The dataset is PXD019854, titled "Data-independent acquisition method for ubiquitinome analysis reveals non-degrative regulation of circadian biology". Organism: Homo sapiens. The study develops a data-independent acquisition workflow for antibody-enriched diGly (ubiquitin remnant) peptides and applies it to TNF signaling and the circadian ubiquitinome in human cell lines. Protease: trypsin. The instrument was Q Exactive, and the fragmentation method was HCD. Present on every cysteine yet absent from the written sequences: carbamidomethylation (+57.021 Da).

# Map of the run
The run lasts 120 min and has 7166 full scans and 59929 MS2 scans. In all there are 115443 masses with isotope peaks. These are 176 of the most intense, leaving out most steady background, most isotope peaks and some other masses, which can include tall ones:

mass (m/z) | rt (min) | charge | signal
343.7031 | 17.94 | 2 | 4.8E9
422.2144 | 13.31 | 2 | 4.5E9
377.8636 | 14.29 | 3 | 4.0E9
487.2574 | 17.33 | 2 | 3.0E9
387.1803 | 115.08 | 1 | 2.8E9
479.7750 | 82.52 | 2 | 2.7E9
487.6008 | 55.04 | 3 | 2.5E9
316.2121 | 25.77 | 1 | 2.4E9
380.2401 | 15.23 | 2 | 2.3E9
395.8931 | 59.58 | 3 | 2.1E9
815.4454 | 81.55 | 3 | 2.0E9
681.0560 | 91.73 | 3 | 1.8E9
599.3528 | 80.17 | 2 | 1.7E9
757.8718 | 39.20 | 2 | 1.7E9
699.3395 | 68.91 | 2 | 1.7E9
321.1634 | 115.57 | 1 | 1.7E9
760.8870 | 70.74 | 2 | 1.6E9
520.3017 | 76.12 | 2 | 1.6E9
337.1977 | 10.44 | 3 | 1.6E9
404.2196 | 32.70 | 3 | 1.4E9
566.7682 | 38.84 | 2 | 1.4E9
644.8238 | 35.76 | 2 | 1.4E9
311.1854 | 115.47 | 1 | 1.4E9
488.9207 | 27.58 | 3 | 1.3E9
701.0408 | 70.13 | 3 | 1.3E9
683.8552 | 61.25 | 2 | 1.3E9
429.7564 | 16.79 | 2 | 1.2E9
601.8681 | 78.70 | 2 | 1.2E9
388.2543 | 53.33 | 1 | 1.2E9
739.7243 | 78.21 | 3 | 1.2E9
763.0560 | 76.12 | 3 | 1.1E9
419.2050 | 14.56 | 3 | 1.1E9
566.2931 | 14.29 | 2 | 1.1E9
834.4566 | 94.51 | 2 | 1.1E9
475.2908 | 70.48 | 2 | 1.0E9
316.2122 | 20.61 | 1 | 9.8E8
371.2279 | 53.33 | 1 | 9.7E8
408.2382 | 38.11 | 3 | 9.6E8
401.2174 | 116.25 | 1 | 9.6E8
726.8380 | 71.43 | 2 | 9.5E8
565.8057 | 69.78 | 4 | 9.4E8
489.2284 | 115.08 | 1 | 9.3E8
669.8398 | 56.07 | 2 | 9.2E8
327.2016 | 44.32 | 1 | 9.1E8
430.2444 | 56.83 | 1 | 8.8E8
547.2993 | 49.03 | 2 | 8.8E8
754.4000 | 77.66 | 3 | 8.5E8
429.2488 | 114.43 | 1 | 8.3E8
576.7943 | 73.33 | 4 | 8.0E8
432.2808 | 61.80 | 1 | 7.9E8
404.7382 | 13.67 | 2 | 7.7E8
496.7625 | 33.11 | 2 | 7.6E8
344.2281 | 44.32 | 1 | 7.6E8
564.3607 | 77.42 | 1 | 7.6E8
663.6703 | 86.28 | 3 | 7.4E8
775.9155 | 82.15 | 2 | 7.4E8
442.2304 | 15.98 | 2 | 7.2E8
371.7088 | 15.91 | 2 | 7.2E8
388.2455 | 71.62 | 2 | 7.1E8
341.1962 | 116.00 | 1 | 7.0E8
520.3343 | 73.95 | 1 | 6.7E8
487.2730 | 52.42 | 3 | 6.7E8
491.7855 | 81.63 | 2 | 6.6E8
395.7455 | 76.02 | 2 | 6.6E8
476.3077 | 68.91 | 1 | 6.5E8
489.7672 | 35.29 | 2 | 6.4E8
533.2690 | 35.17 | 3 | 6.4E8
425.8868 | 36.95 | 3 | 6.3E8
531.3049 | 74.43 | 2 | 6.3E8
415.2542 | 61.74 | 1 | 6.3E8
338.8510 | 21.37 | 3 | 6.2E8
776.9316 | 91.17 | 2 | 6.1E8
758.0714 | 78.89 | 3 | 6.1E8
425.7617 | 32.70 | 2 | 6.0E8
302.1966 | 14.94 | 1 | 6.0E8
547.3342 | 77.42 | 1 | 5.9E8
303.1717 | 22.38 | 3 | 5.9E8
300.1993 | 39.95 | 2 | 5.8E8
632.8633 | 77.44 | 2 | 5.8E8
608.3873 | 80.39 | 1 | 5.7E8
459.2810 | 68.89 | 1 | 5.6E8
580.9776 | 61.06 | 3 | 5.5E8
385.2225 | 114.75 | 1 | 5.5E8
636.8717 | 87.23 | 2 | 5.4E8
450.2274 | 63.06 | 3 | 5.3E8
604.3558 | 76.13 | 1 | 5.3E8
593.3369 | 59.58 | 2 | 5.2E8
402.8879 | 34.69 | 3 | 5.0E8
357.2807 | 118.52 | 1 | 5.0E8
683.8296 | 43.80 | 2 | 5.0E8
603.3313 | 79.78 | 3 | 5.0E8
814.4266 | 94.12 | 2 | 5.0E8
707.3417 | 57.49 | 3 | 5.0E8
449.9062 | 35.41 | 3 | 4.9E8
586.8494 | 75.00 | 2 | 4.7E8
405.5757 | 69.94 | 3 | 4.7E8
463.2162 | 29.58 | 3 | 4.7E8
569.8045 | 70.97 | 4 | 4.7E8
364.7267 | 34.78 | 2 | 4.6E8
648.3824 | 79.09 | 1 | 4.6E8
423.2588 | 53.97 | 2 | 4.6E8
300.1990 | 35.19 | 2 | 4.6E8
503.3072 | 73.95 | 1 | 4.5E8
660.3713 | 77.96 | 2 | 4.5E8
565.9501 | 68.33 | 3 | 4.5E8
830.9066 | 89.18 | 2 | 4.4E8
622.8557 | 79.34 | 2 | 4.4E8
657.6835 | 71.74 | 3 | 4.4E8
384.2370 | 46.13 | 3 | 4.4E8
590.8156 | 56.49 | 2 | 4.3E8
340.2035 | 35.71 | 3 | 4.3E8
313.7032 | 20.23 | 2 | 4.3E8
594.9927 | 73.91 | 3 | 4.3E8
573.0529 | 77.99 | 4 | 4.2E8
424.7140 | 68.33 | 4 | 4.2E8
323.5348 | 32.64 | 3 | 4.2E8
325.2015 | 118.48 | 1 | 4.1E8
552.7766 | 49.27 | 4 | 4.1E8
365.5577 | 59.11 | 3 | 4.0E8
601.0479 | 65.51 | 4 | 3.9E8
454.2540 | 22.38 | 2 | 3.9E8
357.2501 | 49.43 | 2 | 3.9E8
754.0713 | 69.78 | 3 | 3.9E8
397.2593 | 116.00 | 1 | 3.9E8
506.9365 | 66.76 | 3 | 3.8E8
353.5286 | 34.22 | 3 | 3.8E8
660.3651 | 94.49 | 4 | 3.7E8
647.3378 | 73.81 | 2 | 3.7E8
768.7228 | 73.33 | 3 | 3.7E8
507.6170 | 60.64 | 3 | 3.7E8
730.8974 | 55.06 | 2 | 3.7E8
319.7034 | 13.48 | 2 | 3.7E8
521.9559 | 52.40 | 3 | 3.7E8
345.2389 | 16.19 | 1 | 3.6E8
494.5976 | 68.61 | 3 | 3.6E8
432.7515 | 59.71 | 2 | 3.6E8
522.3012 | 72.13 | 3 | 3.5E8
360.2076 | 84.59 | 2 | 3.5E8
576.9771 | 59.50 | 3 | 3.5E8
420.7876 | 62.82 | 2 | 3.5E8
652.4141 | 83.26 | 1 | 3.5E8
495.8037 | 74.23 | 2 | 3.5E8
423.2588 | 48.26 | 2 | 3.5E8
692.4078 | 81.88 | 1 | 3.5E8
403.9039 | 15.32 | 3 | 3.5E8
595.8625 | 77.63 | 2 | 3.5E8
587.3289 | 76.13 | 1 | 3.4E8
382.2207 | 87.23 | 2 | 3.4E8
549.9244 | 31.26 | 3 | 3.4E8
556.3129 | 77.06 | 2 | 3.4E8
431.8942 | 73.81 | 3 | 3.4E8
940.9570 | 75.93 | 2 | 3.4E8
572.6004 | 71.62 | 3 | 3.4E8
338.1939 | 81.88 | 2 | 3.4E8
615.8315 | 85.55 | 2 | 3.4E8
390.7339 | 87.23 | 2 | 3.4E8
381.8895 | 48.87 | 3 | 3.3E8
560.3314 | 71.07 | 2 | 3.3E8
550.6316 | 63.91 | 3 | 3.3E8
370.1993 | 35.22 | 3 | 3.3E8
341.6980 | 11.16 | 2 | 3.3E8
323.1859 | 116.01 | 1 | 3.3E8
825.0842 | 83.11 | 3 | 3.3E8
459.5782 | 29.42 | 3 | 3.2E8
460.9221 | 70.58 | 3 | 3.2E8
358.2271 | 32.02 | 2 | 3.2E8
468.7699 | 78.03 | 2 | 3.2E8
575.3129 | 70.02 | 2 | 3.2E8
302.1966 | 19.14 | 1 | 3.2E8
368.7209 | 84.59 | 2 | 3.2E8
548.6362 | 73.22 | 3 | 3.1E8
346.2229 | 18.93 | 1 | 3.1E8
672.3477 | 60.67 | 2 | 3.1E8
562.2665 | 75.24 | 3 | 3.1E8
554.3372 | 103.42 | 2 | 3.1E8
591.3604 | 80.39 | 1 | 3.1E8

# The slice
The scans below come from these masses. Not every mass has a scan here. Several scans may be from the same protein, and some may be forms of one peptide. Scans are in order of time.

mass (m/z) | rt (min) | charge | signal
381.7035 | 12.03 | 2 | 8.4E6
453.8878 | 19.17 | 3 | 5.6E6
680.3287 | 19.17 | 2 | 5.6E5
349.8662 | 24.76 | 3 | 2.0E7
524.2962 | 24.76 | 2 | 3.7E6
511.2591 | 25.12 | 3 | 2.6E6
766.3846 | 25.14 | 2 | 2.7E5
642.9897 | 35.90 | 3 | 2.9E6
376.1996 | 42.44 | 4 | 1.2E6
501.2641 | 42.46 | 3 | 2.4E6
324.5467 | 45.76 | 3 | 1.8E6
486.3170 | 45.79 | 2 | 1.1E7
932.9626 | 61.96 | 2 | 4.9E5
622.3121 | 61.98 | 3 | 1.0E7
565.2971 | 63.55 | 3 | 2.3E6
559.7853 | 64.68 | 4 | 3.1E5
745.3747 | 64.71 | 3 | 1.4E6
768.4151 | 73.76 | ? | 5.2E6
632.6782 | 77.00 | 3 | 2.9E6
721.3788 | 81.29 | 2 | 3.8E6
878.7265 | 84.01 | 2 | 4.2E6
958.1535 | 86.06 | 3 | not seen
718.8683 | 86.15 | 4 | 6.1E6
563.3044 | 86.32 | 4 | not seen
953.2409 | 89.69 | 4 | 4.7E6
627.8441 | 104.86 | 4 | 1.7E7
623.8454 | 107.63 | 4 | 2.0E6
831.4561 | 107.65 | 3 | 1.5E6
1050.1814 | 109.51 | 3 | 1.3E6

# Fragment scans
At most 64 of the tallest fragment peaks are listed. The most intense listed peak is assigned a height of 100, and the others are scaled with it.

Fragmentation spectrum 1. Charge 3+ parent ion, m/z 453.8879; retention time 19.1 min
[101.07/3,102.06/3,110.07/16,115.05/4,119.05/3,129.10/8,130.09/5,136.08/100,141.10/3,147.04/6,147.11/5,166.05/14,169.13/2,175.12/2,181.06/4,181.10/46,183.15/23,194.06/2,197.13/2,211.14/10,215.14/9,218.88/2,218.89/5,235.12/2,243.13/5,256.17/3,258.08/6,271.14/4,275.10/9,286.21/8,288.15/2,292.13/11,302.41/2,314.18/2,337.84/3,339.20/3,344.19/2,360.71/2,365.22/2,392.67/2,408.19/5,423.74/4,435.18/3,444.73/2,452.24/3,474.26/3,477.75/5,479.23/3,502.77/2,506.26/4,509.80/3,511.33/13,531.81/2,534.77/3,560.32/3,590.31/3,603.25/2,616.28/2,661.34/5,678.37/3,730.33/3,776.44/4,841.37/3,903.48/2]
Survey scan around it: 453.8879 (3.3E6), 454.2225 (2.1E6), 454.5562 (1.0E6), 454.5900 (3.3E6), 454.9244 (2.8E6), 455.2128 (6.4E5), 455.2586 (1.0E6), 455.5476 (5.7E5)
Marked peaks:
166.05  y(1) +M[Oxidation]
408.19  y(2) +K[GG]
479.23  y(3) +A
616.28  y(4) +H
730.33  y(5) +N
534.77  y(8)++ +PLQ
292.13  b(2) +YQ
102.06  y(1)-CH4SO
344.19  y(2)-CH4SO
841.37  y(6)-NH3
502.77  y(8)-CH4SO++
275.10  b(2)-NH3
339.20  internal QPL
590.31  internal PLQNH
661.34  internal PLQNHA
101.07  imm(Q)
110.07  imm(H)
136.08  imm(Y)
Possible identities:
  YQPLQNHAK[GG]M[Oxidation] - 99%

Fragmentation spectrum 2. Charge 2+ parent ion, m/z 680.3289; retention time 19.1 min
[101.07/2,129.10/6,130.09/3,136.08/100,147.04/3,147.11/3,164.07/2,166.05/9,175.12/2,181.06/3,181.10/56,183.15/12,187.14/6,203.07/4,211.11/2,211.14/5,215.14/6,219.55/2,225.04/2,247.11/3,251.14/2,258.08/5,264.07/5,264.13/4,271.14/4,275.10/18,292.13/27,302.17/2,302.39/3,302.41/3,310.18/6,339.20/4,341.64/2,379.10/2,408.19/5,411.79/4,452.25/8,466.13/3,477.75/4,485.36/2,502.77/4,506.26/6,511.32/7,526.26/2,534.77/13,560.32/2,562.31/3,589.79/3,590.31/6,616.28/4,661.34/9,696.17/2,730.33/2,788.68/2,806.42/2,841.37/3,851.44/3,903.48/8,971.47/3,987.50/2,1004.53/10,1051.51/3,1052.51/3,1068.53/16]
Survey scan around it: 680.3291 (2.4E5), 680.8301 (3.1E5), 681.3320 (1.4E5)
Same neutral mass as scan 1, in a different charge state and at about the same time. Shared peaks include that scan's b(2), y(1), y(2), y(4), y(5) and y(8)++.
Marked peaks:
166.05  y(1) +M[Oxidation]
408.19  y(2) +K[GG]
616.28  y(4) +HA
730.33  y(5) +N
971.47  y(7) +LQ
1068.53  y(8) +P
534.77  y(8)++
292.13  b(2) +YQ
841.37  y(6)-NH3
1004.53  y(8)-CH4SO
502.77  y(8)-CH4SO++
526.26  y(8)-NH3++
275.10  b(2)-NH3
264.13  a(2)
183.15  internal PL-CO
211.14  internal PL
339.20  internal QPL
590.31  internal PLQNH
661.34  internal PLQNHA
101.07  imm(Q)
136.08  imm(Y)
Possible identities:
  YQPLQNHAK[GG]M[Oxidation] - 99%

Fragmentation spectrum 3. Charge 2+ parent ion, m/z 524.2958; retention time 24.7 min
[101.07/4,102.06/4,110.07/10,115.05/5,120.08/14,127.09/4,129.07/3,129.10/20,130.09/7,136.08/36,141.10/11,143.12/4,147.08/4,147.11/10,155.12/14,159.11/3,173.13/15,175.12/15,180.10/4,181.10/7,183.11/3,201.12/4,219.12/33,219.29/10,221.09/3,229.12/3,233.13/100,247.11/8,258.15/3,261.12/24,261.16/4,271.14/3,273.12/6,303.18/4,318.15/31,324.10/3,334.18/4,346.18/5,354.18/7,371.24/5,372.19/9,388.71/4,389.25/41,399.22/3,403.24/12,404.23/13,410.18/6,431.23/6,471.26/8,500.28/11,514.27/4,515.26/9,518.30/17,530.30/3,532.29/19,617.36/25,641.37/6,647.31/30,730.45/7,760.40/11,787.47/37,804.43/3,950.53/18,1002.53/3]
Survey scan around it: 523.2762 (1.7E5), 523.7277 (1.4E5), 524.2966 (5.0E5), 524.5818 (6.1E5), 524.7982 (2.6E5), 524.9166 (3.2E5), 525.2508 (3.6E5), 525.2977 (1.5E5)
Marked peaks:
147.11  y(1) +K
389.25  y(2) +K[GG]
518.30  y(3) +E
617.36  y(4) +V
730.45  y(5) +I
787.47  y(6) +G
950.53  y(7) +Y
261.12  b(2) +PY
318.15  b(3) +G
431.23  b(4) +I
530.30  b(5) +V
129.10  y(1)-H2O
130.09  y(1)-NH3
371.24  y(2)-H2O
500.28  y(3)-H2O
233.13  a(2)
403.24  a(4)
201.12  internal VE-CO
221.09  internal YG
229.12  internal VE
334.18  internal YGI
354.18  internal EK[GG]-H2O
372.19  internal EK[GG]
399.22  internal GIVE
471.26  internal VEK[GG]
102.06  imm(E)
136.08  imm(Y)
Possible identities:
  PYGIVEK[GG]K - 99%

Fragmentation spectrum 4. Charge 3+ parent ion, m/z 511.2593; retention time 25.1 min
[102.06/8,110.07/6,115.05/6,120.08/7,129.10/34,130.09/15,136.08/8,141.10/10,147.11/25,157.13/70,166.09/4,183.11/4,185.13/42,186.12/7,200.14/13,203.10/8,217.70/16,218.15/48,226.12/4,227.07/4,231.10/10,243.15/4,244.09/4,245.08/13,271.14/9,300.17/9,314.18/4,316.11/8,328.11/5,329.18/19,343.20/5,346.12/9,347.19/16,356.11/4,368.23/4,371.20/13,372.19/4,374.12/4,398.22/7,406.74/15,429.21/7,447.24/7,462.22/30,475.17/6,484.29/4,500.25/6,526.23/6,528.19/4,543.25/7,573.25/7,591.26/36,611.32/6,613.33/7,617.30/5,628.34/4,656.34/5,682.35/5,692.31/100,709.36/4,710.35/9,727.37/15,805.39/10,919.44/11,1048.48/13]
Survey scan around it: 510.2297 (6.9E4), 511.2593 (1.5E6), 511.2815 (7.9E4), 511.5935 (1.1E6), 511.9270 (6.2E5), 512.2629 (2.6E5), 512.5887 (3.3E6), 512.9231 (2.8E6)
Marked peaks:
147.11  y(1) +K
218.15  y(2) +A
347.19  y(3) +E
462.22  y(4) +D
591.26  y(5) +E
692.31  y(6) +T
805.39  y(7) +I
919.44  y(8) +N
1048.48  y(9) +E
185.13  b(2) +LA
484.29  b(4) +GK[GG]
613.33  b(5) +E
727.37  b(6) +N
129.10  y(1)-H2O
130.09  y(1)-NH3
200.14  y(2)-H2O
329.18  y(3)-H2O
573.25  y(5)-H2O
709.36  b(6)-H2O
710.35  b(6)-NH3
157.13  a(2)
203.10  internal TE-CO
227.07  internal ED-H2O
231.10  internal TE
244.09  internal EN
245.08  internal ED
300.17  internal GK[GG]
316.11  internal DEA
328.11  internal TED-H2O
346.12  internal TED
356.11  internal EDE-H2O
371.20  internal AGK[GG]
372.19  internal K[GG]E
374.12  internal EDE
429.21  internal GK[GG]E
475.17  internal TEDE
500.25  internal AGK[GG]E
543.25  internal GK[GG]EN
102.06  imm(E)
Possible identities:
  LAGK[GG]ENITEDEAK - 99%

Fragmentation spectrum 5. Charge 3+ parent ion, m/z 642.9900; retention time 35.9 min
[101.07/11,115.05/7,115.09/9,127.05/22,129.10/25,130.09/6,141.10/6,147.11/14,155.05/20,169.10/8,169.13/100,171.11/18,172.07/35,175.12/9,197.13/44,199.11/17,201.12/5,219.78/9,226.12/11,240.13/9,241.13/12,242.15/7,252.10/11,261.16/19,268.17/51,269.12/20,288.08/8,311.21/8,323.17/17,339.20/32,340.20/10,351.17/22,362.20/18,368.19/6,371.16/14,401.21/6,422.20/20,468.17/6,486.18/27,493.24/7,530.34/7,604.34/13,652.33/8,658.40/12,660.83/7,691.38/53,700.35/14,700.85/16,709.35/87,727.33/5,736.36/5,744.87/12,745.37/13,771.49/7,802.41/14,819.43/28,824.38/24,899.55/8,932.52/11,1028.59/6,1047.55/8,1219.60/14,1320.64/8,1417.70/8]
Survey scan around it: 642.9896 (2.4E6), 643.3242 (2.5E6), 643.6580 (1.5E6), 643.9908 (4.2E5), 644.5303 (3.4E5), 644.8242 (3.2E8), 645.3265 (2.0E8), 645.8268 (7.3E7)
Marked peaks:
147.11  y(1) +K
261.16  y(2) +N
362.20  y(3) +T
604.34  y(4) +K[GG]
691.38  y(5) +S
819.43  y(6) +Q
932.52  y(7) +L
1047.55  y(8) +D
1219.60  y(10) +GD
1320.64  y(11) +T
660.83  y(11)++
1417.70  y(12) +P
709.35  y(12)++
744.87  y(13)++ +A
172.07  b(2) +GN
269.12  b(3) +P
368.19  b(4) +V
129.10  y(1)-H2O
130.09  y(1)-NH3
802.41  y(6)-NH3
401.21  y(6)-H2O++
700.35  y(12)-H2O++
736.36  y(13)-NH3++
155.05  b(2)-NH3
252.10  b(3)-NH3
351.17  b(4)-NH3
422.20  b(5)-NH3
493.24  b(6)-NH3
241.13  a(3)
340.20  a(4)
141.10  internal AP-CO
169.10  internal AP
169.13  internal PV-CO
171.11  internal VA
197.13  internal PV
199.11  internal PT
240.13  internal AAP
242.15  internal LQ
268.17  internal PVA
288.08  internal GDD
339.20  internal PVAA
371.16  internal PTGD
486.18  internal PTGDD
101.07  imm(Q)
700.85  y(12)-H2O++ M+1
745.37  y(13)++ M+1
Possible identities:
  GNPVAAPTGDDLQSK[GG]TNK - 99%

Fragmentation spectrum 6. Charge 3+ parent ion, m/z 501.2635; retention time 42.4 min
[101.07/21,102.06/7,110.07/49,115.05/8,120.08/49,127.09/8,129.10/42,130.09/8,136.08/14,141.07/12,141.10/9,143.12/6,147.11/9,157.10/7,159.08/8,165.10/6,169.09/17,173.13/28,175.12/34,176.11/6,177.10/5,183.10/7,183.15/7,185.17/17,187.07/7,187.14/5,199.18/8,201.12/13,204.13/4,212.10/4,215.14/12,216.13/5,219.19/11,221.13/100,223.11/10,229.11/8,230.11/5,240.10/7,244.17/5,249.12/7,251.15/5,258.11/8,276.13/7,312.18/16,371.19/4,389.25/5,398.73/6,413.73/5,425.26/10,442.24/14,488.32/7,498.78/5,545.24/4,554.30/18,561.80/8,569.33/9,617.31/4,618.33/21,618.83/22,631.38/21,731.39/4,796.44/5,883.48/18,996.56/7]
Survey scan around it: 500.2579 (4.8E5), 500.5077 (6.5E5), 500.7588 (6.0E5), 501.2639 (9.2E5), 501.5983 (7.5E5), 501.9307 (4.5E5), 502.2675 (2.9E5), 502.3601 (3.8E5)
Marked peaks:
175.12  y(1) +R
312.18  y(2) +H
425.26  y(3) +L
554.30  y(4) +E
796.44  y(5) +K[GG]
398.73  y(5)++
883.48  y(6) +S
442.24  y(6)++
996.56  y(7) +I
498.78  y(7)++
249.12  b(2) +TF
618.33  y(9)-H2O++
618.83  y(9)-NH3++
221.13  a(2)
173.13  internal IS-CO
201.12  internal IS
230.11  internal QE-CO
240.10  internal QE-H2O
251.15  internal LH
258.11  internal QE
276.13  internal FQ
371.19  internal QEI
101.07  imm(Q)
102.06  imm(E)
110.07  imm(H)
120.08  imm(F)
Possible identities:
  TFQEISK[GG]ELHR - 99%

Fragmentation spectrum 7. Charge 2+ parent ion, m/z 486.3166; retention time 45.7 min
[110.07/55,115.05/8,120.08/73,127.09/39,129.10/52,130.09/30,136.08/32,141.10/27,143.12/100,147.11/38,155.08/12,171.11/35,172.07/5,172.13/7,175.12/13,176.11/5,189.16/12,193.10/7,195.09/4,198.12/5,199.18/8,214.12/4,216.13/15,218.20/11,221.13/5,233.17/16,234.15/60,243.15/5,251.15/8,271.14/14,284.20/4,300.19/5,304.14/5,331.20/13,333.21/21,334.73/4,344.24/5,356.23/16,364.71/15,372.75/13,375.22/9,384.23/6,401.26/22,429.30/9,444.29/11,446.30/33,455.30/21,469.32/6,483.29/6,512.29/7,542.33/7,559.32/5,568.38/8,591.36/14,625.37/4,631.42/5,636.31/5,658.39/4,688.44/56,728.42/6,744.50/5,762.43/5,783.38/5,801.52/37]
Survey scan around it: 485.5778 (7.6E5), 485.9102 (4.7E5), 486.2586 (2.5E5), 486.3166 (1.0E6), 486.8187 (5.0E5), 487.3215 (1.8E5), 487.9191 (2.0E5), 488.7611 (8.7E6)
Marked peaks:
147.11  y(1) +K
234.15  y(2) +S
333.21  y(3) +V
446.30  y(4) +L
688.44  y(5) +K[GG]
801.52  y(6) +I
401.26  y(6)++
171.11  b(2) +GL
284.20  b(3) +I
129.10  y(1)-H2O
130.09  y(1)-NH3
216.13  y(2)-H2O
143.12  a(2)
300.19  internal LVS
356.23  internal IK[GG]
455.30  internal K[GG]LV
469.32  internal LIK[GG]
542.33  internal K[GG]LVS
568.38  internal IK[GG]LV
Possible identities:
  GLIK[GG]LVSK - 99%

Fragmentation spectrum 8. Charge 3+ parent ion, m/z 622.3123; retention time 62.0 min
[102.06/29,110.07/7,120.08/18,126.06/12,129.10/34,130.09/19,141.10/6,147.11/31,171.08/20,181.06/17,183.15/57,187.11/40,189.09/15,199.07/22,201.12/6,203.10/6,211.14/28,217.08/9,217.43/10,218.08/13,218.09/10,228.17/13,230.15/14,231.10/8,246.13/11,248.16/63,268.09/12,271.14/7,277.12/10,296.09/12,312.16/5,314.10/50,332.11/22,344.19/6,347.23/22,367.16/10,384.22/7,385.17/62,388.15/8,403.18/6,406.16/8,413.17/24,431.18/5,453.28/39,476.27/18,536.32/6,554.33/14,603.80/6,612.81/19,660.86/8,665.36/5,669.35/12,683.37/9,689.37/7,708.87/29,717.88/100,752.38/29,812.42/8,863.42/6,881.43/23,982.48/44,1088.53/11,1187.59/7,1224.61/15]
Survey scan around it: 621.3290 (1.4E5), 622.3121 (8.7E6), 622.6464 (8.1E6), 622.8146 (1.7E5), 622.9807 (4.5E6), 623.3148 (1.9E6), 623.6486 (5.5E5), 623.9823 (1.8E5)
Marked peaks:
147.11  y(1) +K
248.16  y(2) +T
347.23  y(3) +V
476.27  y(4) +E
752.38  y(6) +EF
881.43  y(7) +E
982.48  y(8) +T
1224.61  y(9) +K[GG]
612.81  y(9)++
669.35  y(10)++ +L
717.88  y(11)++ +P
217.08  b(2) +ES
332.11  b(3) +D
431.18  b(4) +V
129.10  y(1)-H2O
130.09  y(1)-NH3
230.15  y(2)-H2O
863.42  y(7)-H2O
603.80  y(9)-H2O++
708.87  y(11)-H2O++
199.07  b(2)-H2O
314.10  b(3)-H2O
413.17  b(4)-H2O
102.06  a(1)
189.09  a(2)
403.18  a(4)
183.15  internal PL-CO
201.12  internal VT
203.10  internal TE-CO
211.14  internal PL
231.10  internal TE
277.12  internal EF
312.16  internal DVP
344.19  internal K[GG]T
388.15  internal EEF-H2O
406.16  internal EEF
453.28  internal PLK[GG]
554.33  internal PLK[GG]T
683.37  internal PLK[GG]TE
812.42  internal PLK[GG]TEE
120.08  imm(F)
Possible identities:
  ESDVPLK[GG]TEEFEVTK - 99%

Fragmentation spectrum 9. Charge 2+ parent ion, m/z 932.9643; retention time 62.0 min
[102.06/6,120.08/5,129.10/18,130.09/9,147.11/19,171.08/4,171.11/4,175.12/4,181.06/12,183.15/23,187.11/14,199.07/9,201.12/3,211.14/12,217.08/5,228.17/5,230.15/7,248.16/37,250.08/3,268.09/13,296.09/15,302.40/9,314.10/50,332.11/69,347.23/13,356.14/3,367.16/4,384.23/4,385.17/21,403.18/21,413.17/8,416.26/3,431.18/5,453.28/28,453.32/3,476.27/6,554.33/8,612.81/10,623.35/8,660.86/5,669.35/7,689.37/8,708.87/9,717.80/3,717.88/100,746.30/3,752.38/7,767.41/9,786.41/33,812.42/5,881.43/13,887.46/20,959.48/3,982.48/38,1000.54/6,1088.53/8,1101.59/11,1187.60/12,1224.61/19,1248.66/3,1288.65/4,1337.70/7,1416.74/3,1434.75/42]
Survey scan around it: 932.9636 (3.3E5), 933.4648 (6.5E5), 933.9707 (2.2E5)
The same neutral mass as scan 8, at another charge and at about the same time. Shared peaks include scan 8's y(4), y(6), y(7), y(8), y(9), y(9)++, y(10)++ and y(11)++.
Marked peaks:
147.11  y(1) +K
248.16  y(2) +T
347.23  y(3) +V
476.27  y(4) +E
623.35  y(5) +F
752.38  y(6) +E
881.43  y(7) +E
982.48  y(8) +T
1224.61  y(9) +K[GG]
612.81  y(9)++
1337.70  y(10) +L
669.35  y(10)++
1434.75  y(11) +P
717.88  y(11)++
767.41  y(12)++ +V
217.08  b(2) +ES
332.11  b(3) +D
431.18  b(4) +V
129.10  y(1)-H2O
130.09  y(1)-NH3
230.15  y(2)-H2O
1416.74  y(11)-H2O
708.87  y(11)-H2O++
199.07  b(2)-H2O
314.10  b(3)-H2O
413.17  b(4)-H2O
102.06  a(1)
403.18  a(4)
183.15  internal PL-CO
201.12  internal VT
211.14  internal PL
453.28  internal PLK[GG]
554.33  internal PLK[GG]T
812.42  internal PLK[GG]TEE
120.08  imm(F)
Possible identities:
  ESDVPLK[GG]TEEFEVTK - 99%

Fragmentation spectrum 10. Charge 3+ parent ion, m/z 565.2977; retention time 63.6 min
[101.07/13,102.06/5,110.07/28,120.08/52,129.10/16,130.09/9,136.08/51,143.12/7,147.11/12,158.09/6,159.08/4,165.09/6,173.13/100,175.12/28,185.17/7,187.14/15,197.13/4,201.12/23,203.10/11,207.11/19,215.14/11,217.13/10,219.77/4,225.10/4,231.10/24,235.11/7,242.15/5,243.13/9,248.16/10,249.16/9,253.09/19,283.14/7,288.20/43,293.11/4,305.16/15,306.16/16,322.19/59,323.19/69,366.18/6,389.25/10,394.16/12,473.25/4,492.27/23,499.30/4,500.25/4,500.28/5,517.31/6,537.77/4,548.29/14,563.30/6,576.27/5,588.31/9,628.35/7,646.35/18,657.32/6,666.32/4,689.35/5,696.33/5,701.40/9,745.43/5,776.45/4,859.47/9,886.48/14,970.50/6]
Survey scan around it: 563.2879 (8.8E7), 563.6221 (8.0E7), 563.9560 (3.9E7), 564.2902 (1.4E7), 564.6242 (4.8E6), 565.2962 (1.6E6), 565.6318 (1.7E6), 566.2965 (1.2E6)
Marked peaks:
147.11  y(1) +K
389.25  y(2) +K[GG]
517.31  y(3) +Q
646.35  y(4) +E
745.43  y(5) +V
859.47  y(6) +N
201.12  b(2) +SL
129.10  y(1)-H2O
130.09  y(1)-NH3
499.30  y(3)-H2O
500.28  y(3)-NH3
628.35  y(4)-H2O
970.50  y(7)-NH3
576.27  b(5)-H2O
689.35  b(6)-H2O
173.13  a(2)
394.16  internal TEY
101.07  imm(Q)
102.06  imm(E)
136.08  imm(Y)
Possible identities:
  SLTEYLQNVEQK[GG]K - 99%

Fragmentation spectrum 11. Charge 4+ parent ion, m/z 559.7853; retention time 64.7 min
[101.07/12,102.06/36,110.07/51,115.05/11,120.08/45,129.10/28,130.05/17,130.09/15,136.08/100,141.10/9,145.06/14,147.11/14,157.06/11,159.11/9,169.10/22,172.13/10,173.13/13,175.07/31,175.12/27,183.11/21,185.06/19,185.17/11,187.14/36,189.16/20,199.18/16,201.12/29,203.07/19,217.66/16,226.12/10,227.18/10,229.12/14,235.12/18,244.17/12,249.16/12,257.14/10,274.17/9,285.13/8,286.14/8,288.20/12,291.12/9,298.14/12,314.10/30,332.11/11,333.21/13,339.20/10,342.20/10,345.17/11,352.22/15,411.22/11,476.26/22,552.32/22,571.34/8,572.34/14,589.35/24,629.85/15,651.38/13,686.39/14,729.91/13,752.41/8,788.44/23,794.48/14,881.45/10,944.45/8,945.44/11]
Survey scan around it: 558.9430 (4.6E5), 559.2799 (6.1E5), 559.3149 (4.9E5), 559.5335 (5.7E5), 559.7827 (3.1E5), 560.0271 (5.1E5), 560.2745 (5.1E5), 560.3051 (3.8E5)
Marked peaks:
175.12  y(1) +R
288.20  y(2) +L
552.32  y(4) +TY
651.38  y(5) +V
788.44  y(6) +H
572.34  y(8)++ +LK[GG]
629.85  y(9)++ +D
686.39  y(10)++ +L
729.91  y(11)++ +S
203.07  b(2) +DS
332.11  b(3) +E
185.06  b(2)-H2O
314.10  b(3)-H2O
175.07  a(2)
342.20  internal LDL
102.06  imm(E)
110.07  imm(H)
136.08  imm(Y)
Possible identities:
  DSEVSGSNSLDLK[GG]HVTYLR via the M+2 peak - 99%

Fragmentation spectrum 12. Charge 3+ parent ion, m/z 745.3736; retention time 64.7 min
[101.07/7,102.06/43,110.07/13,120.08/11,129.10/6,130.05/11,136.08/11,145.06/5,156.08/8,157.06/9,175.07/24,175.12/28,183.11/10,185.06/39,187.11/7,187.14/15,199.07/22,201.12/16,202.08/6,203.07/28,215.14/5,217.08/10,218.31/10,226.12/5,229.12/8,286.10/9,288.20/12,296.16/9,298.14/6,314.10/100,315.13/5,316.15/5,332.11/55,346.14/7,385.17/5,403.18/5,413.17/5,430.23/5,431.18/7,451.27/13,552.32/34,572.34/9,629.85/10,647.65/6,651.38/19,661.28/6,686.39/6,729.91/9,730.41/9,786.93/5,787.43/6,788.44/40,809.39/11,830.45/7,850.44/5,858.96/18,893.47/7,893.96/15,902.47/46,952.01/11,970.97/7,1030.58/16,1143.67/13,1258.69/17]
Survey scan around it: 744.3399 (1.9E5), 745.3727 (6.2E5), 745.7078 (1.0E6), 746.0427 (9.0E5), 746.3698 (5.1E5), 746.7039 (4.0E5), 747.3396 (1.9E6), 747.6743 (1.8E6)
Marked peaks:
175.12  y(1) +R
288.20  y(2) +L
451.27  y(3) +Y
552.32  y(4) +T
651.38  y(5) +V
788.44  y(6) +H
1030.58  y(7) +K[GG]
1143.67  y(8) +L
572.34  y(8)++
1258.69  y(9) +D
629.85  y(9)++
686.39  y(10)++ +L
729.91  y(11)++ +S
786.93  y(12)++ +N
830.45  y(13)++ +S
858.96  y(14)++ +G
902.47  y(15)++ +S
952.01  y(16)++ +V
203.07  b(2) +DS
332.11  b(3) +E
431.18  b(4) +V
850.44  y(14)-NH3++
893.47  y(15)-H2O++
893.96  y(15)-NH3++
185.06  b(2)-H2O
314.10  b(3)-H2O
413.17  b(4)-H2O
175.07  a(2)
403.18  a(4)
145.06  internal SG
183.11  internal SL-H2O
187.11  internal VS
199.07  internal SE-H2O
201.12  internal SL
202.08  internal SN
217.08  internal SE
229.12  internal EV
298.14  internal SEV-H2O
316.15  internal SEV
346.14  internal SGSN
102.06  imm(E)
110.07  imm(H)
136.08  imm(Y)
730.41  y(11)++ M+1
787.43  y(12)++ M+1
Possible identities:
  DSEVSGSNSLDLK[GG]HVTYLR - 99%

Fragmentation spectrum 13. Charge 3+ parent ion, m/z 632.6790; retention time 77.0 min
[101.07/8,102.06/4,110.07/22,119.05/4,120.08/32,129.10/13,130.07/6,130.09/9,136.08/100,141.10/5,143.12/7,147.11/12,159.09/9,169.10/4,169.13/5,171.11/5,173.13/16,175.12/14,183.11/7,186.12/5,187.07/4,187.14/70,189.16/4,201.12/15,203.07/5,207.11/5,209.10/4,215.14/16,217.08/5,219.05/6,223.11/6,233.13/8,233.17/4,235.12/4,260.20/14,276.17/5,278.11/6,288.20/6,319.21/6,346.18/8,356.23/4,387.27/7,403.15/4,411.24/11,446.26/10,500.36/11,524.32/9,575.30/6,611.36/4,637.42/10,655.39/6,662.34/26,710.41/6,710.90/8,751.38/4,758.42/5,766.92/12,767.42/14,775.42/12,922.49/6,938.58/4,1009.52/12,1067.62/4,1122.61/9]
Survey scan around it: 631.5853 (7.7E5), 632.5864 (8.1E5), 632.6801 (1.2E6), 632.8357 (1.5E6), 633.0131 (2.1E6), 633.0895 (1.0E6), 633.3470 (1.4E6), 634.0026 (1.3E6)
Marked peaks:
147.11  y(1) +K
260.20  y(2) +I
446.26  y(4) +GE
575.30  y(5) +E
662.34  y(6) +S
775.42  y(7) +I
922.49  y(8) +F
1009.52  y(9) +S
1122.61  y(10) +L
766.92  y(13)++ +PAK[GG]
201.12  b(2) +IS
129.10  y(1)-H2O
130.09  y(1)-NH3
183.11  b(2)-H2O
346.18  b(3)-H2O
173.13  a(2)
141.10  internal PA-CO
169.10  internal PA
187.07  internal EG
217.08  internal SE
356.23  internal K[GG]L
403.15  internal SEGE
411.24  internal PAK[GG]
524.32  internal PAK[GG]L
611.36  internal PAK[GG]LS
758.42  internal PAK[GG]LSF
102.06  imm(E)
120.08  imm(F)
136.08  imm(Y)
767.42  y(13)++ M+1
Possible identities:
  ISYPAK[GG]LSFISEGEIK - 99%

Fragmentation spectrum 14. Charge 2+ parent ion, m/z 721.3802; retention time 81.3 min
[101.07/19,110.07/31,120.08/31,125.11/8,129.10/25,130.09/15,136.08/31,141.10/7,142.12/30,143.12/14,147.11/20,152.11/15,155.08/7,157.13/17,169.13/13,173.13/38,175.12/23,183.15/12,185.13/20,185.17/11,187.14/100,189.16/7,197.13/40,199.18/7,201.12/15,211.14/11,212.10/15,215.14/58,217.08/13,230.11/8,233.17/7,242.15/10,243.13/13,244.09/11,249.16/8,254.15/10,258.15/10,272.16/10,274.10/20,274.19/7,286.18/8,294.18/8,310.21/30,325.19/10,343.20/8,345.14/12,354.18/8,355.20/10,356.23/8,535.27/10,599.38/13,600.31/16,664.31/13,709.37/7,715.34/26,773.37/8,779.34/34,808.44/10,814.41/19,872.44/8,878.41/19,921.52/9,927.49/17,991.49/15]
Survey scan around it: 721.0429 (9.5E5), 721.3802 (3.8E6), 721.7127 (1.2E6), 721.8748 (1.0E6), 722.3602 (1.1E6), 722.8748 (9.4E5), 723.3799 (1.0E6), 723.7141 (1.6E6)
Marked peaks: -
Possible identities: unassigned

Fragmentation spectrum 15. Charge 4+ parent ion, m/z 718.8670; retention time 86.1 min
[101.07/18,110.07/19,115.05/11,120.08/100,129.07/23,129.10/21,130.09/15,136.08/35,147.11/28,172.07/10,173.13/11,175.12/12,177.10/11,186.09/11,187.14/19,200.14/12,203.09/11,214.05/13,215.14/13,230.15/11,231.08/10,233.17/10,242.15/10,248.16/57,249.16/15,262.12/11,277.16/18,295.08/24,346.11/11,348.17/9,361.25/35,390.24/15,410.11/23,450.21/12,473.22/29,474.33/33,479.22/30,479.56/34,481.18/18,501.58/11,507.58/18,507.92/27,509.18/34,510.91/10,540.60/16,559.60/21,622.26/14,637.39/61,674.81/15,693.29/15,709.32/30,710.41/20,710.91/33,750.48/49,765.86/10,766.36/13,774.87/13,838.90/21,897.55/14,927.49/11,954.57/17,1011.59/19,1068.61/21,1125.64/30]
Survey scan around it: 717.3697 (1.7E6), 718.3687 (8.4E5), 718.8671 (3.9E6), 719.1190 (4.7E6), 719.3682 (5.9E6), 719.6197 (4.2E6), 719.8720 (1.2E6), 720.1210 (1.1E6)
Marked peaks:
147.11  y(1) +K
248.16  y(2) +T
361.25  y(3) +L
474.33  y(4) +L
637.39  y(5) +Y
750.48  y(6) +L
897.55  y(7) +F
954.57  y(8) +G
1011.59  y(9) +G
1068.61  y(10) +G
1125.64  y(11) +G
295.08  b(2) +M[Oxidation]M[Oxidation]
410.11  b(3) +D
509.18  b(4) +V
622.26  b(5) +L
693.29  b(6) +A
674.81  b(12)++
450.21  b(12)+++
479.22  b(13)+++ +S
774.87  b(14)++ +L
540.60  b(15)+++ +A
838.90  b(16)++ +G
559.60  b(16)+++
129.10  y(1)-H2O
130.09  y(1)-NH3
230.15  y(2)-H2O
710.41  y(15)-H2O++
231.08  b(2)-CH4SO
346.11  b(3)-CH4SO
709.32  b(13)-H2O++
765.86  b(14)-H2O++
766.36  b(14)-NH3++
481.18  a(4)
115.05  internal GG
129.07  internal AG
172.07  internal GGG
186.09  internal GQ
187.14  internal LT-CO
215.14  internal LT
242.15  internal LAG
249.16  internal LY-CO
262.12  internal GGF
277.16  internal LY
390.24  internal LYL
101.07  imm(Q)
110.07  imm(H)
120.08  imm(F)
136.08  imm(Y)
479.56  b(13)+++ M+1
710.91  y(15)-H2O++ M+1
Possible identities:
  M[Oxidation]M[Oxidation]DVLAPHVHGQSLAGAGGGGFLYLLTK - 99%

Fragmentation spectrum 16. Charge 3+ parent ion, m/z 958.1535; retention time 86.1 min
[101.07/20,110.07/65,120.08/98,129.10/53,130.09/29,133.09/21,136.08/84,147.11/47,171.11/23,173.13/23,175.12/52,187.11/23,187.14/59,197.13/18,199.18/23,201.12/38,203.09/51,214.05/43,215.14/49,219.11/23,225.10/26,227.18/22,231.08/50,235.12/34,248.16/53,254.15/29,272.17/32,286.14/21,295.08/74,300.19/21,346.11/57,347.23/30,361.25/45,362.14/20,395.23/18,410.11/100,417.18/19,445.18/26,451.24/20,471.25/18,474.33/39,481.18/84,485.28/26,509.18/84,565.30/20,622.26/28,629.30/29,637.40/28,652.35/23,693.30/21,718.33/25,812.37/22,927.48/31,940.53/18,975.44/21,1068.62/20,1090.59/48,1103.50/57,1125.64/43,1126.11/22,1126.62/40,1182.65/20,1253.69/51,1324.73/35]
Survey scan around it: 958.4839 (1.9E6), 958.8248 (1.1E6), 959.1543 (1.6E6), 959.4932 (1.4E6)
Same neutral mass as scan 15, at another charge and at about the same time. Shared peaks include scan 15's b(6), y(1), y(2), y(3), y(4), y(5), y(10) and y(11).
Marked peaks:
147.11  y(1) +K
248.16  y(2) +T
361.25  y(3) +L
474.33  y(4) +L
637.40  y(5) +Y
1068.62  y(10)
1125.64  y(11) +G
1253.69  y(13) +GA
1324.73  y(14) +A
1090.59  y(22)++
1126.11  y(23)++ +A
1182.65  y(24)++ +L
295.08  b(2) +M[Oxidation]M[Oxidation]
410.11  b(3) +D
509.18  b(4) +V
622.26  b(5) +L
693.30  b(6) +A
718.33  b(13)++
129.10  y(1)-H2O
130.09  y(1)-NH3
231.08  b(2)-CH4SO
346.11  b(3)-CH4SO
445.18  b(4)-CH4SO
629.30  b(6)-CH4SO
481.18  a(4)
173.13  internal SL-CO
187.14  internal LT-CO
197.13  internal LT-H2O
199.18  internal LL-CO
201.12  internal SL
215.14  internal LT
227.18  internal LL
235.12  internal PH
362.14  internal M[Oxidation]DV
471.25  internal PHVH
101.07  imm(Q)
110.07  imm(H)
120.08  imm(F)
136.08  imm(Y)
Possible identities:
  M[Oxidation]M[Oxidation]DVLAPHVHGQSLAGAGGGGFLYLLTK - 99%

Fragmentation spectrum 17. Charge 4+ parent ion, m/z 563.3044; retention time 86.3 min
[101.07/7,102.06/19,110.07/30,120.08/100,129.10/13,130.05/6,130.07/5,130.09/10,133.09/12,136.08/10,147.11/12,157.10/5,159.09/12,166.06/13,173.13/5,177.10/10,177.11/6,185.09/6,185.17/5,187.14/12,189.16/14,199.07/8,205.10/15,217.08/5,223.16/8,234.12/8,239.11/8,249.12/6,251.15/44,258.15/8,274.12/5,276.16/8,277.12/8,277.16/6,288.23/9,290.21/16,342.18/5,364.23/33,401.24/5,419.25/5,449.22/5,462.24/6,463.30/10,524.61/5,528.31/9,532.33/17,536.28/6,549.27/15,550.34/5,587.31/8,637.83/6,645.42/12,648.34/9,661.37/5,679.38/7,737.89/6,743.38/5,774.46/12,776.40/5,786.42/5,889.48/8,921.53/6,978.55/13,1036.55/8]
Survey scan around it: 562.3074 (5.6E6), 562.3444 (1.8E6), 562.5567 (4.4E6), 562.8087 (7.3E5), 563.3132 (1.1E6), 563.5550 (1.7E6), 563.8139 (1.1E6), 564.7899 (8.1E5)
Marked peaks:
147.11  y(1) +K
276.16  y(2) +E
462.24  y(3) +W
549.27  y(4) +S
648.34  y(5) +V
776.40  y(6) +Q
889.48  y(7) +L
1036.55  y(8) +F
587.31  y(9)++ +H
637.83  y(10)++ +T
737.89  y(12)++ +SI
786.42  y(13)++ +P
524.61  y(13)+++
251.15  b(2) +IH
364.23  b(3) +L
463.30  b(4) +V
550.34  b(5) +S
679.38  b(6) +E
129.10  y(1)-H2O
130.09  y(1)-NH3
258.15  y(2)-H2O
532.33  b(5)-H2O
661.37  b(6)-H2O
223.16  a(2)
157.10  internal PS-CO
185.09  internal PS
199.07  internal SE-H2O
217.08  internal SE
239.11  internal TH
274.12  internal SW
536.28  internal PSITH
101.07  imm(Q)
102.06  imm(E)
110.07  imm(H)
120.08  imm(F)
159.09  imm(W)
Possible identities:
  IHLVSEPSITHFLQVSWEK - 99%

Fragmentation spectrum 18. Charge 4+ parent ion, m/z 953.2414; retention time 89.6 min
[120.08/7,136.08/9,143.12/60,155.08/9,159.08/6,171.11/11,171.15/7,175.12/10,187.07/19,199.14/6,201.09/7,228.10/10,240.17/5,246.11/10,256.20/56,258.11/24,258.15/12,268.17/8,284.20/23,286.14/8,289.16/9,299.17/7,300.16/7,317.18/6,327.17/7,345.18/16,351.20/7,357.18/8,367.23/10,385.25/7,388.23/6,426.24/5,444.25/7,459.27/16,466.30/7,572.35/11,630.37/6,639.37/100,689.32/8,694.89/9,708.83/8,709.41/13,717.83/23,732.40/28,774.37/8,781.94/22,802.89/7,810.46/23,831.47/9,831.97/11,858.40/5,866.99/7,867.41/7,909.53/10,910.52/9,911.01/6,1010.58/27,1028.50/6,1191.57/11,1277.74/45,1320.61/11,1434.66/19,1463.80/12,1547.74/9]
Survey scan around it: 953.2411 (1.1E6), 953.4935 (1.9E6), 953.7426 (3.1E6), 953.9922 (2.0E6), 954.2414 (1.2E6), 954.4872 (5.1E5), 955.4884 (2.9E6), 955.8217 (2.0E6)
Marked peaks: -
Possible identities: unassigned

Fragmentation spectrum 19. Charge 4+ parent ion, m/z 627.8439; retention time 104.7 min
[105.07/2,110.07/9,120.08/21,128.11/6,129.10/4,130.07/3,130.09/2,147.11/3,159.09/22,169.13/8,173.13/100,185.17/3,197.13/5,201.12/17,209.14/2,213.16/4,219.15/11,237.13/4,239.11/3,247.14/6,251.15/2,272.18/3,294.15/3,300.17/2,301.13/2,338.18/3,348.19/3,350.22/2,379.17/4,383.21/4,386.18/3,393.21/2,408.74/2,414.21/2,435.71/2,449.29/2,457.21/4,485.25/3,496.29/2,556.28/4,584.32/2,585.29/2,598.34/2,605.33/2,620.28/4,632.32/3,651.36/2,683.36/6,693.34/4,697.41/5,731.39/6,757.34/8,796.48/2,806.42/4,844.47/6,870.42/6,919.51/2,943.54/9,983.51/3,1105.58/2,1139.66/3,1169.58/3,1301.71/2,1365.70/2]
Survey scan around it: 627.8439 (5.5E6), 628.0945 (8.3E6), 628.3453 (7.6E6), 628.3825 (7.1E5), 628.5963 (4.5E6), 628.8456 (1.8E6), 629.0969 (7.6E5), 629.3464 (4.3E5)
Marked peaks:
147.11  y(1) +K
294.15  y(2) +M[Oxidation]
457.21  y(3) +Y
620.28  y(4) +Y
757.34  y(5) +H
379.17  y(5)++
870.42  y(6) +I
435.71  y(6)++
983.51  y(7) +I
1169.58  y(8) +W
585.29  y(8)++
1365.70  y(10) +PV
683.36  y(10)++
605.33  y(14)+++
201.12  b(2) +SI
348.19  b(3) +F
129.10  y(1)-H2O
130.09  y(1)-NH3
393.21  y(3)-CH4SO
556.28  y(4)-CH4SO
693.34  y(5)-CH4SO
806.42  y(6)-CH4SO
919.51  y(7)-CH4SO
1105.58  y(8)-CH4SO
1301.71  y(10)-CH4SO
651.36  y(10)-CH4SO++
173.13  a(2)
169.13  internal VP-CO
185.17  internal VL-CO
197.13  internal VP
209.14  internal HV-CO
213.16  internal VL
219.15  internal FV-CO
237.13  internal HV
239.11  internal TH
247.14  internal FV
251.15  internal IH
272.18  internal WI-CO
300.17  internal WI
301.13  internal HY
338.18  internal THV
350.22  internal HVL
383.21  internal PVW
386.18  internal FTH
414.21  internal IHY
449.29  internal HVLV
485.25  internal VFTH
496.29  internal PVWI
110.07  imm(H)
120.08  imm(F)
159.09  imm(W)
Possible identities:
  SIFVFTHVLVPVWIIHYYM[Oxidation]K - 99%

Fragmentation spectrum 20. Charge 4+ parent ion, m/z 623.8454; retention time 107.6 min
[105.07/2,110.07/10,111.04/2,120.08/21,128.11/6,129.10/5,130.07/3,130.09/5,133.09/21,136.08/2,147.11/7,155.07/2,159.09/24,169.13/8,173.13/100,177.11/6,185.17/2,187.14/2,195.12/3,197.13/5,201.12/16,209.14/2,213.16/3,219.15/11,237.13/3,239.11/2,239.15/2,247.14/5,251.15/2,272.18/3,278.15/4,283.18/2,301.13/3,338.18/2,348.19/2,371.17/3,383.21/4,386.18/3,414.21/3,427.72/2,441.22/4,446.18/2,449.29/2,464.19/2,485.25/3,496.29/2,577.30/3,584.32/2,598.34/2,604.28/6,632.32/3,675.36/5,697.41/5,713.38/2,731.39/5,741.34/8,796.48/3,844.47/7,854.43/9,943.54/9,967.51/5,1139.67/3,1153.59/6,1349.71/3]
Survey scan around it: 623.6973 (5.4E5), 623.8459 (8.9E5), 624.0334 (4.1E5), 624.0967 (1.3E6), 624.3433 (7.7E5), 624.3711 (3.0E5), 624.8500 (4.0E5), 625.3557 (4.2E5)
Against scan 19, the neutral mass is about 15.99 Da lighter. Recurring here: scan 19's b(2), b(3) and y(1). Moved by the same mass, divided by the ion's charge: scan 19's y(2) to 278.15, y(3) to 441.22, y(4) to 604.28, y(5) to 741.34, y(5)++ to 371.17.
Marked peaks:
147.11  y(1) +K
278.15  y(2) +M
441.22  y(3) +Y
604.28  y(4) +Y
741.34  y(5) +H
371.17  y(5)++
854.43  y(6) +I
427.72  y(6)++
967.51  y(7) +I
1153.59  y(8) +W
577.30  y(8)++
1349.71  y(10) +PV
675.36  y(10)++
201.12  b(2) +SI
348.19  b(3) +F
129.10  y(1)-H2O
130.09  y(1)-NH3
173.13  a(2)
169.13  internal VP-CO
185.17  internal VL-CO
197.13  internal VP
209.14  internal HV-CO
213.16  internal VL
219.15  internal FV-CO
237.13  internal HV
239.11  internal TH
247.14  internal FV
251.15  internal IH
301.13  internal HY
338.18  internal THV
383.21  internal PVW
386.18  internal FTH
414.21  internal IHY
449.29  internal HVLV
464.19  internal HYY
485.25  internal VFTH
496.29  internal PVWI
110.07  imm(H)
120.08  imm(F)
136.08  imm(Y)
159.09  imm(W)
Possible identities:
  SIFVFTHVLVPVWIIHYYMK - 99%

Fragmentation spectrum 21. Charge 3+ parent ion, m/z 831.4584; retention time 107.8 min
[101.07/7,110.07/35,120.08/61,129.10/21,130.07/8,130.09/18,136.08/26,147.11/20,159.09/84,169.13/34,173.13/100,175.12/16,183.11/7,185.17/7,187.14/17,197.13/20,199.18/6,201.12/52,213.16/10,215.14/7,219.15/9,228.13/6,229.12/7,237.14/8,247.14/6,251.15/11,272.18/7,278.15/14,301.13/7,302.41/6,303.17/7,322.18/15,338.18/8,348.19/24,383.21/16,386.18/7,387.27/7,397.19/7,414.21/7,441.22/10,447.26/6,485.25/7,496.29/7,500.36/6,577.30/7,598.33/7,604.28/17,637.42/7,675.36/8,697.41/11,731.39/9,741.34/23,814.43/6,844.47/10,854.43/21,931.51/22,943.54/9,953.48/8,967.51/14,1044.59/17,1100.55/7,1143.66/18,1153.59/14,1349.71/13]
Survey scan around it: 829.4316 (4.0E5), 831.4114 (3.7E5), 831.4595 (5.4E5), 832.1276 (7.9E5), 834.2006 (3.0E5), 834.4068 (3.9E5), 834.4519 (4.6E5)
The same neutral mass as scan 20, in a different charge state and at about the same time. Recurring here: that scan's y(4), y(5), y(6), y(7), y(8), y(8)++, y(10) and y(10)++.
Marked peaks:
147.11  y(1) +K
278.15  y(2) +M
441.22  y(3) +Y
604.28  y(4) +Y
741.34  y(5) +H
854.43  y(6) +I
967.51  y(7) +I
1153.59  y(8) +W
577.30  y(8)++
1349.71  y(10) +PV
675.36  y(10)++
201.12  b(2) +SI
348.19  b(3) +F
447.26  b(4) +V
931.51  b(8)
1044.59  b(9) +L
1143.66  b(10) +V
129.10  y(1)-H2O
130.09  y(1)-NH3
183.11  b(2)-H2O
814.43  b(7)-H2O
173.13  a(2)
169.13  internal VP-CO
185.17  internal VL-CO
197.13  internal VP
213.16  internal VL
219.15  internal FV-CO
237.14  internal HV
247.14  internal FV
251.15  internal IH
301.13  internal HY
338.18  internal THV
383.21  internal PVW
386.18  internal FTH
414.21  internal IHY
485.25  internal VFTH
496.29  internal PVWI
110.07  imm(H)
120.08  imm(F)
136.08  imm(Y)
159.09  imm(W)
Possible identities:
  SIFVFTHVLVPVWIIHYYMK - 99%

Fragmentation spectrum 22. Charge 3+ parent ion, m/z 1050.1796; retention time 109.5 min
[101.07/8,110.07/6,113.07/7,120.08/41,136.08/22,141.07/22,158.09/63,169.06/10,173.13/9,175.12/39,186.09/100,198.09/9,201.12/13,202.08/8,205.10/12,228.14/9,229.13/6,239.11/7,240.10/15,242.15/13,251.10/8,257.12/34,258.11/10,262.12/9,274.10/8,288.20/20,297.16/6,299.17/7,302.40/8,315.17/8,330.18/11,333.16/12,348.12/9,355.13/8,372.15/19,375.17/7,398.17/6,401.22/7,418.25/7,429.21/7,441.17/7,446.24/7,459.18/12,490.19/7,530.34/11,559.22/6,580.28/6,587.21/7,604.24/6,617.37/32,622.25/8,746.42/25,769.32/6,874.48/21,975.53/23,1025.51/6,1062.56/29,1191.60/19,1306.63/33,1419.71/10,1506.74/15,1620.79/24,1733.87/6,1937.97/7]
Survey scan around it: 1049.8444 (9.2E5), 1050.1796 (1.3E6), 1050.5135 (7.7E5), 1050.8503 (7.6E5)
Marked peaks:
175.12  y(1) +R
288.20  y(2) +L
530.34  y(3) +K[GG]
617.37  y(4) +S
746.42  y(5) +E
874.48  y(6) +Q
975.53  y(7) +T
1062.56  y(8) +S
1191.60  y(9) +E
1306.63  y(10) +D
1419.71  y(11) +L
1506.74  y(12) +S
1620.79  y(13) +N
1733.87  y(14) +I
1937.97  y(16) +GF
186.09  b(2) +NA
257.12  b(3) +A
372.15  b(4) +D
459.18  b(5) +S
622.25  b(6) +Y
769.32  b(7) +F
169.06  b(2)-NH3
239.11  b(3)-H2O
240.10  b(3)-NH3
355.13  b(4)-NH3
441.17  b(5)-H2O
604.24  b(6)-H2O
158.09  a(2)
229.13  a(3)
173.13  internal SL-CO
201.12  internal SL
202.08  internal NS
205.10  internal GF
228.14  internal IN
242.15  internal LQ
251.10  internal SY
258.11  internal QE
274.10  internal ADS
297.16  internal INS-H2O
299.17  internal LQG
315.17  internal INS
333.16  internal QGF
398.17  internal SYF
446.24  internal LQGF
101.07  imm(Q)
120.08  imm(F)
136.08  imm(Y)
Possible identities:
  NAADSYFSLLQGFINSLDESTQESK[GG]LR via the M+1 peak - 95%

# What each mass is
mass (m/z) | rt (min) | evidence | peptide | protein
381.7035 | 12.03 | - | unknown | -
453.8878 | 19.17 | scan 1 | YQPLQNHAK[GG]M[Oxidation] | L1RE1
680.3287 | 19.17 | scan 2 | YQPLQNHAK[GG]M[Oxidation] | L1RE1
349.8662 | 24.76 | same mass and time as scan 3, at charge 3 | PYGIVEK[GG]K | NDUFB6
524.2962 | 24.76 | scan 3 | PYGIVEK[GG]K | NDUFB6
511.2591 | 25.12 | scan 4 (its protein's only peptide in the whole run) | LAGK[GG]ENITEDEAK | BROX (rests on one peptide)
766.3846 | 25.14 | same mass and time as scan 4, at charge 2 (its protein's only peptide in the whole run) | LAGK[GG]ENITEDEAK | BROX (rests on one peptide)
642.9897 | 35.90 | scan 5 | GNPVAAPTGDDLQSK[GG]TNK | ZNF445
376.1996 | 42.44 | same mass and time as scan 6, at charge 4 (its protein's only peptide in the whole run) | TFQEISK[GG]ELHR | SLC2A11 (rests on one peptide)
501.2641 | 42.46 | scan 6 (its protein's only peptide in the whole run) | TFQEISK[GG]ELHR | SLC2A11 (rests on one peptide)
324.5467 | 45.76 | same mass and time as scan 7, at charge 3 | GLIK[GG]LVSK | RPS25
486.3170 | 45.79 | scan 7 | GLIK[GG]LVSK | RPS25
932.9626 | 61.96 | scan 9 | ESDVPLK[GG]TEEFEVTK | MYDGF
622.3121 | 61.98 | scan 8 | ESDVPLK[GG]TEEFEVTK | MYDGF
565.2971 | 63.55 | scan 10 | SLTEYLQNVEQK[GG]K | KIF5B
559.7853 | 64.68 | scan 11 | DSEVSGSNSLDLK[GG]HVTYLR via the M+2 peak | ZNF445
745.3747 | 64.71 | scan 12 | DSEVSGSNSLDLK[GG]HVTYLR | ZNF445
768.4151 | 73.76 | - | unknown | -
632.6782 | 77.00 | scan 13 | ISYPAK[GG]LSFISEGEIK | L1RE1
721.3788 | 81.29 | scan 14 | unknown | -
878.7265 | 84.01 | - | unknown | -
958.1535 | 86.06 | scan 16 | M[Oxidation]M[Oxidation]DVLAPHVHGQSLAGAGGGGFLYLLTK | FCSK
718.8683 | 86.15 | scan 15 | M[Oxidation]M[Oxidation]DVLAPHVHGQSLAGAGGGGFLYLLTK | FCSK
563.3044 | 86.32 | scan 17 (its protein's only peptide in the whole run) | IHLVSEPSITHFLQVSWEK | XRCC4 (rests on one peptide)
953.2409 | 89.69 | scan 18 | unknown | -
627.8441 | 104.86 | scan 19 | SIFVFTHVLVPVWIIHYYM[Oxidation]K | NDUFB6
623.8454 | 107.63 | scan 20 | SIFVFTHVLVPVWIIHYYMK | NDUFB6
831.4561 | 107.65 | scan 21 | SIFVFTHVLVPVWIIHYYMK | NDUFB6
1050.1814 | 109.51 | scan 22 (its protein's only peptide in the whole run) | NAADSYFSLLQGFINSLDESTQESK[GG]LR via the M+1 peak | BROX (rests on one peptide)

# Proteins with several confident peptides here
- Scans 1, 2 and 13: 2 peptides of LINE-1 retrotransposable element ORF1 protein (L1RE1, Q9UN81). These scans cover residues 280-295 and 329-338 of its 338 residues.
- Scans 3, 19, 20 and 21: 2 peptides of NADH dehydrogenase [ubiquinone] 1 beta subcomplex subunit 6 (NDUFB6, O95139). These scans cover residues 68-87 and 94-101 of its 128 residues.
- Scans 4 and 22: 2 peptides of BRO1 domain-containing protein BROX (BROX, Q5VW32). These scans cover residues 59-85 and 129-141 of its 411 residues.
- Scans 5, 11 and 12: 2 peptides of Zinc finger protein 445 (ZNF445, P59923). These scans cover residues 303-320 and 387-405 of its 1031 residues.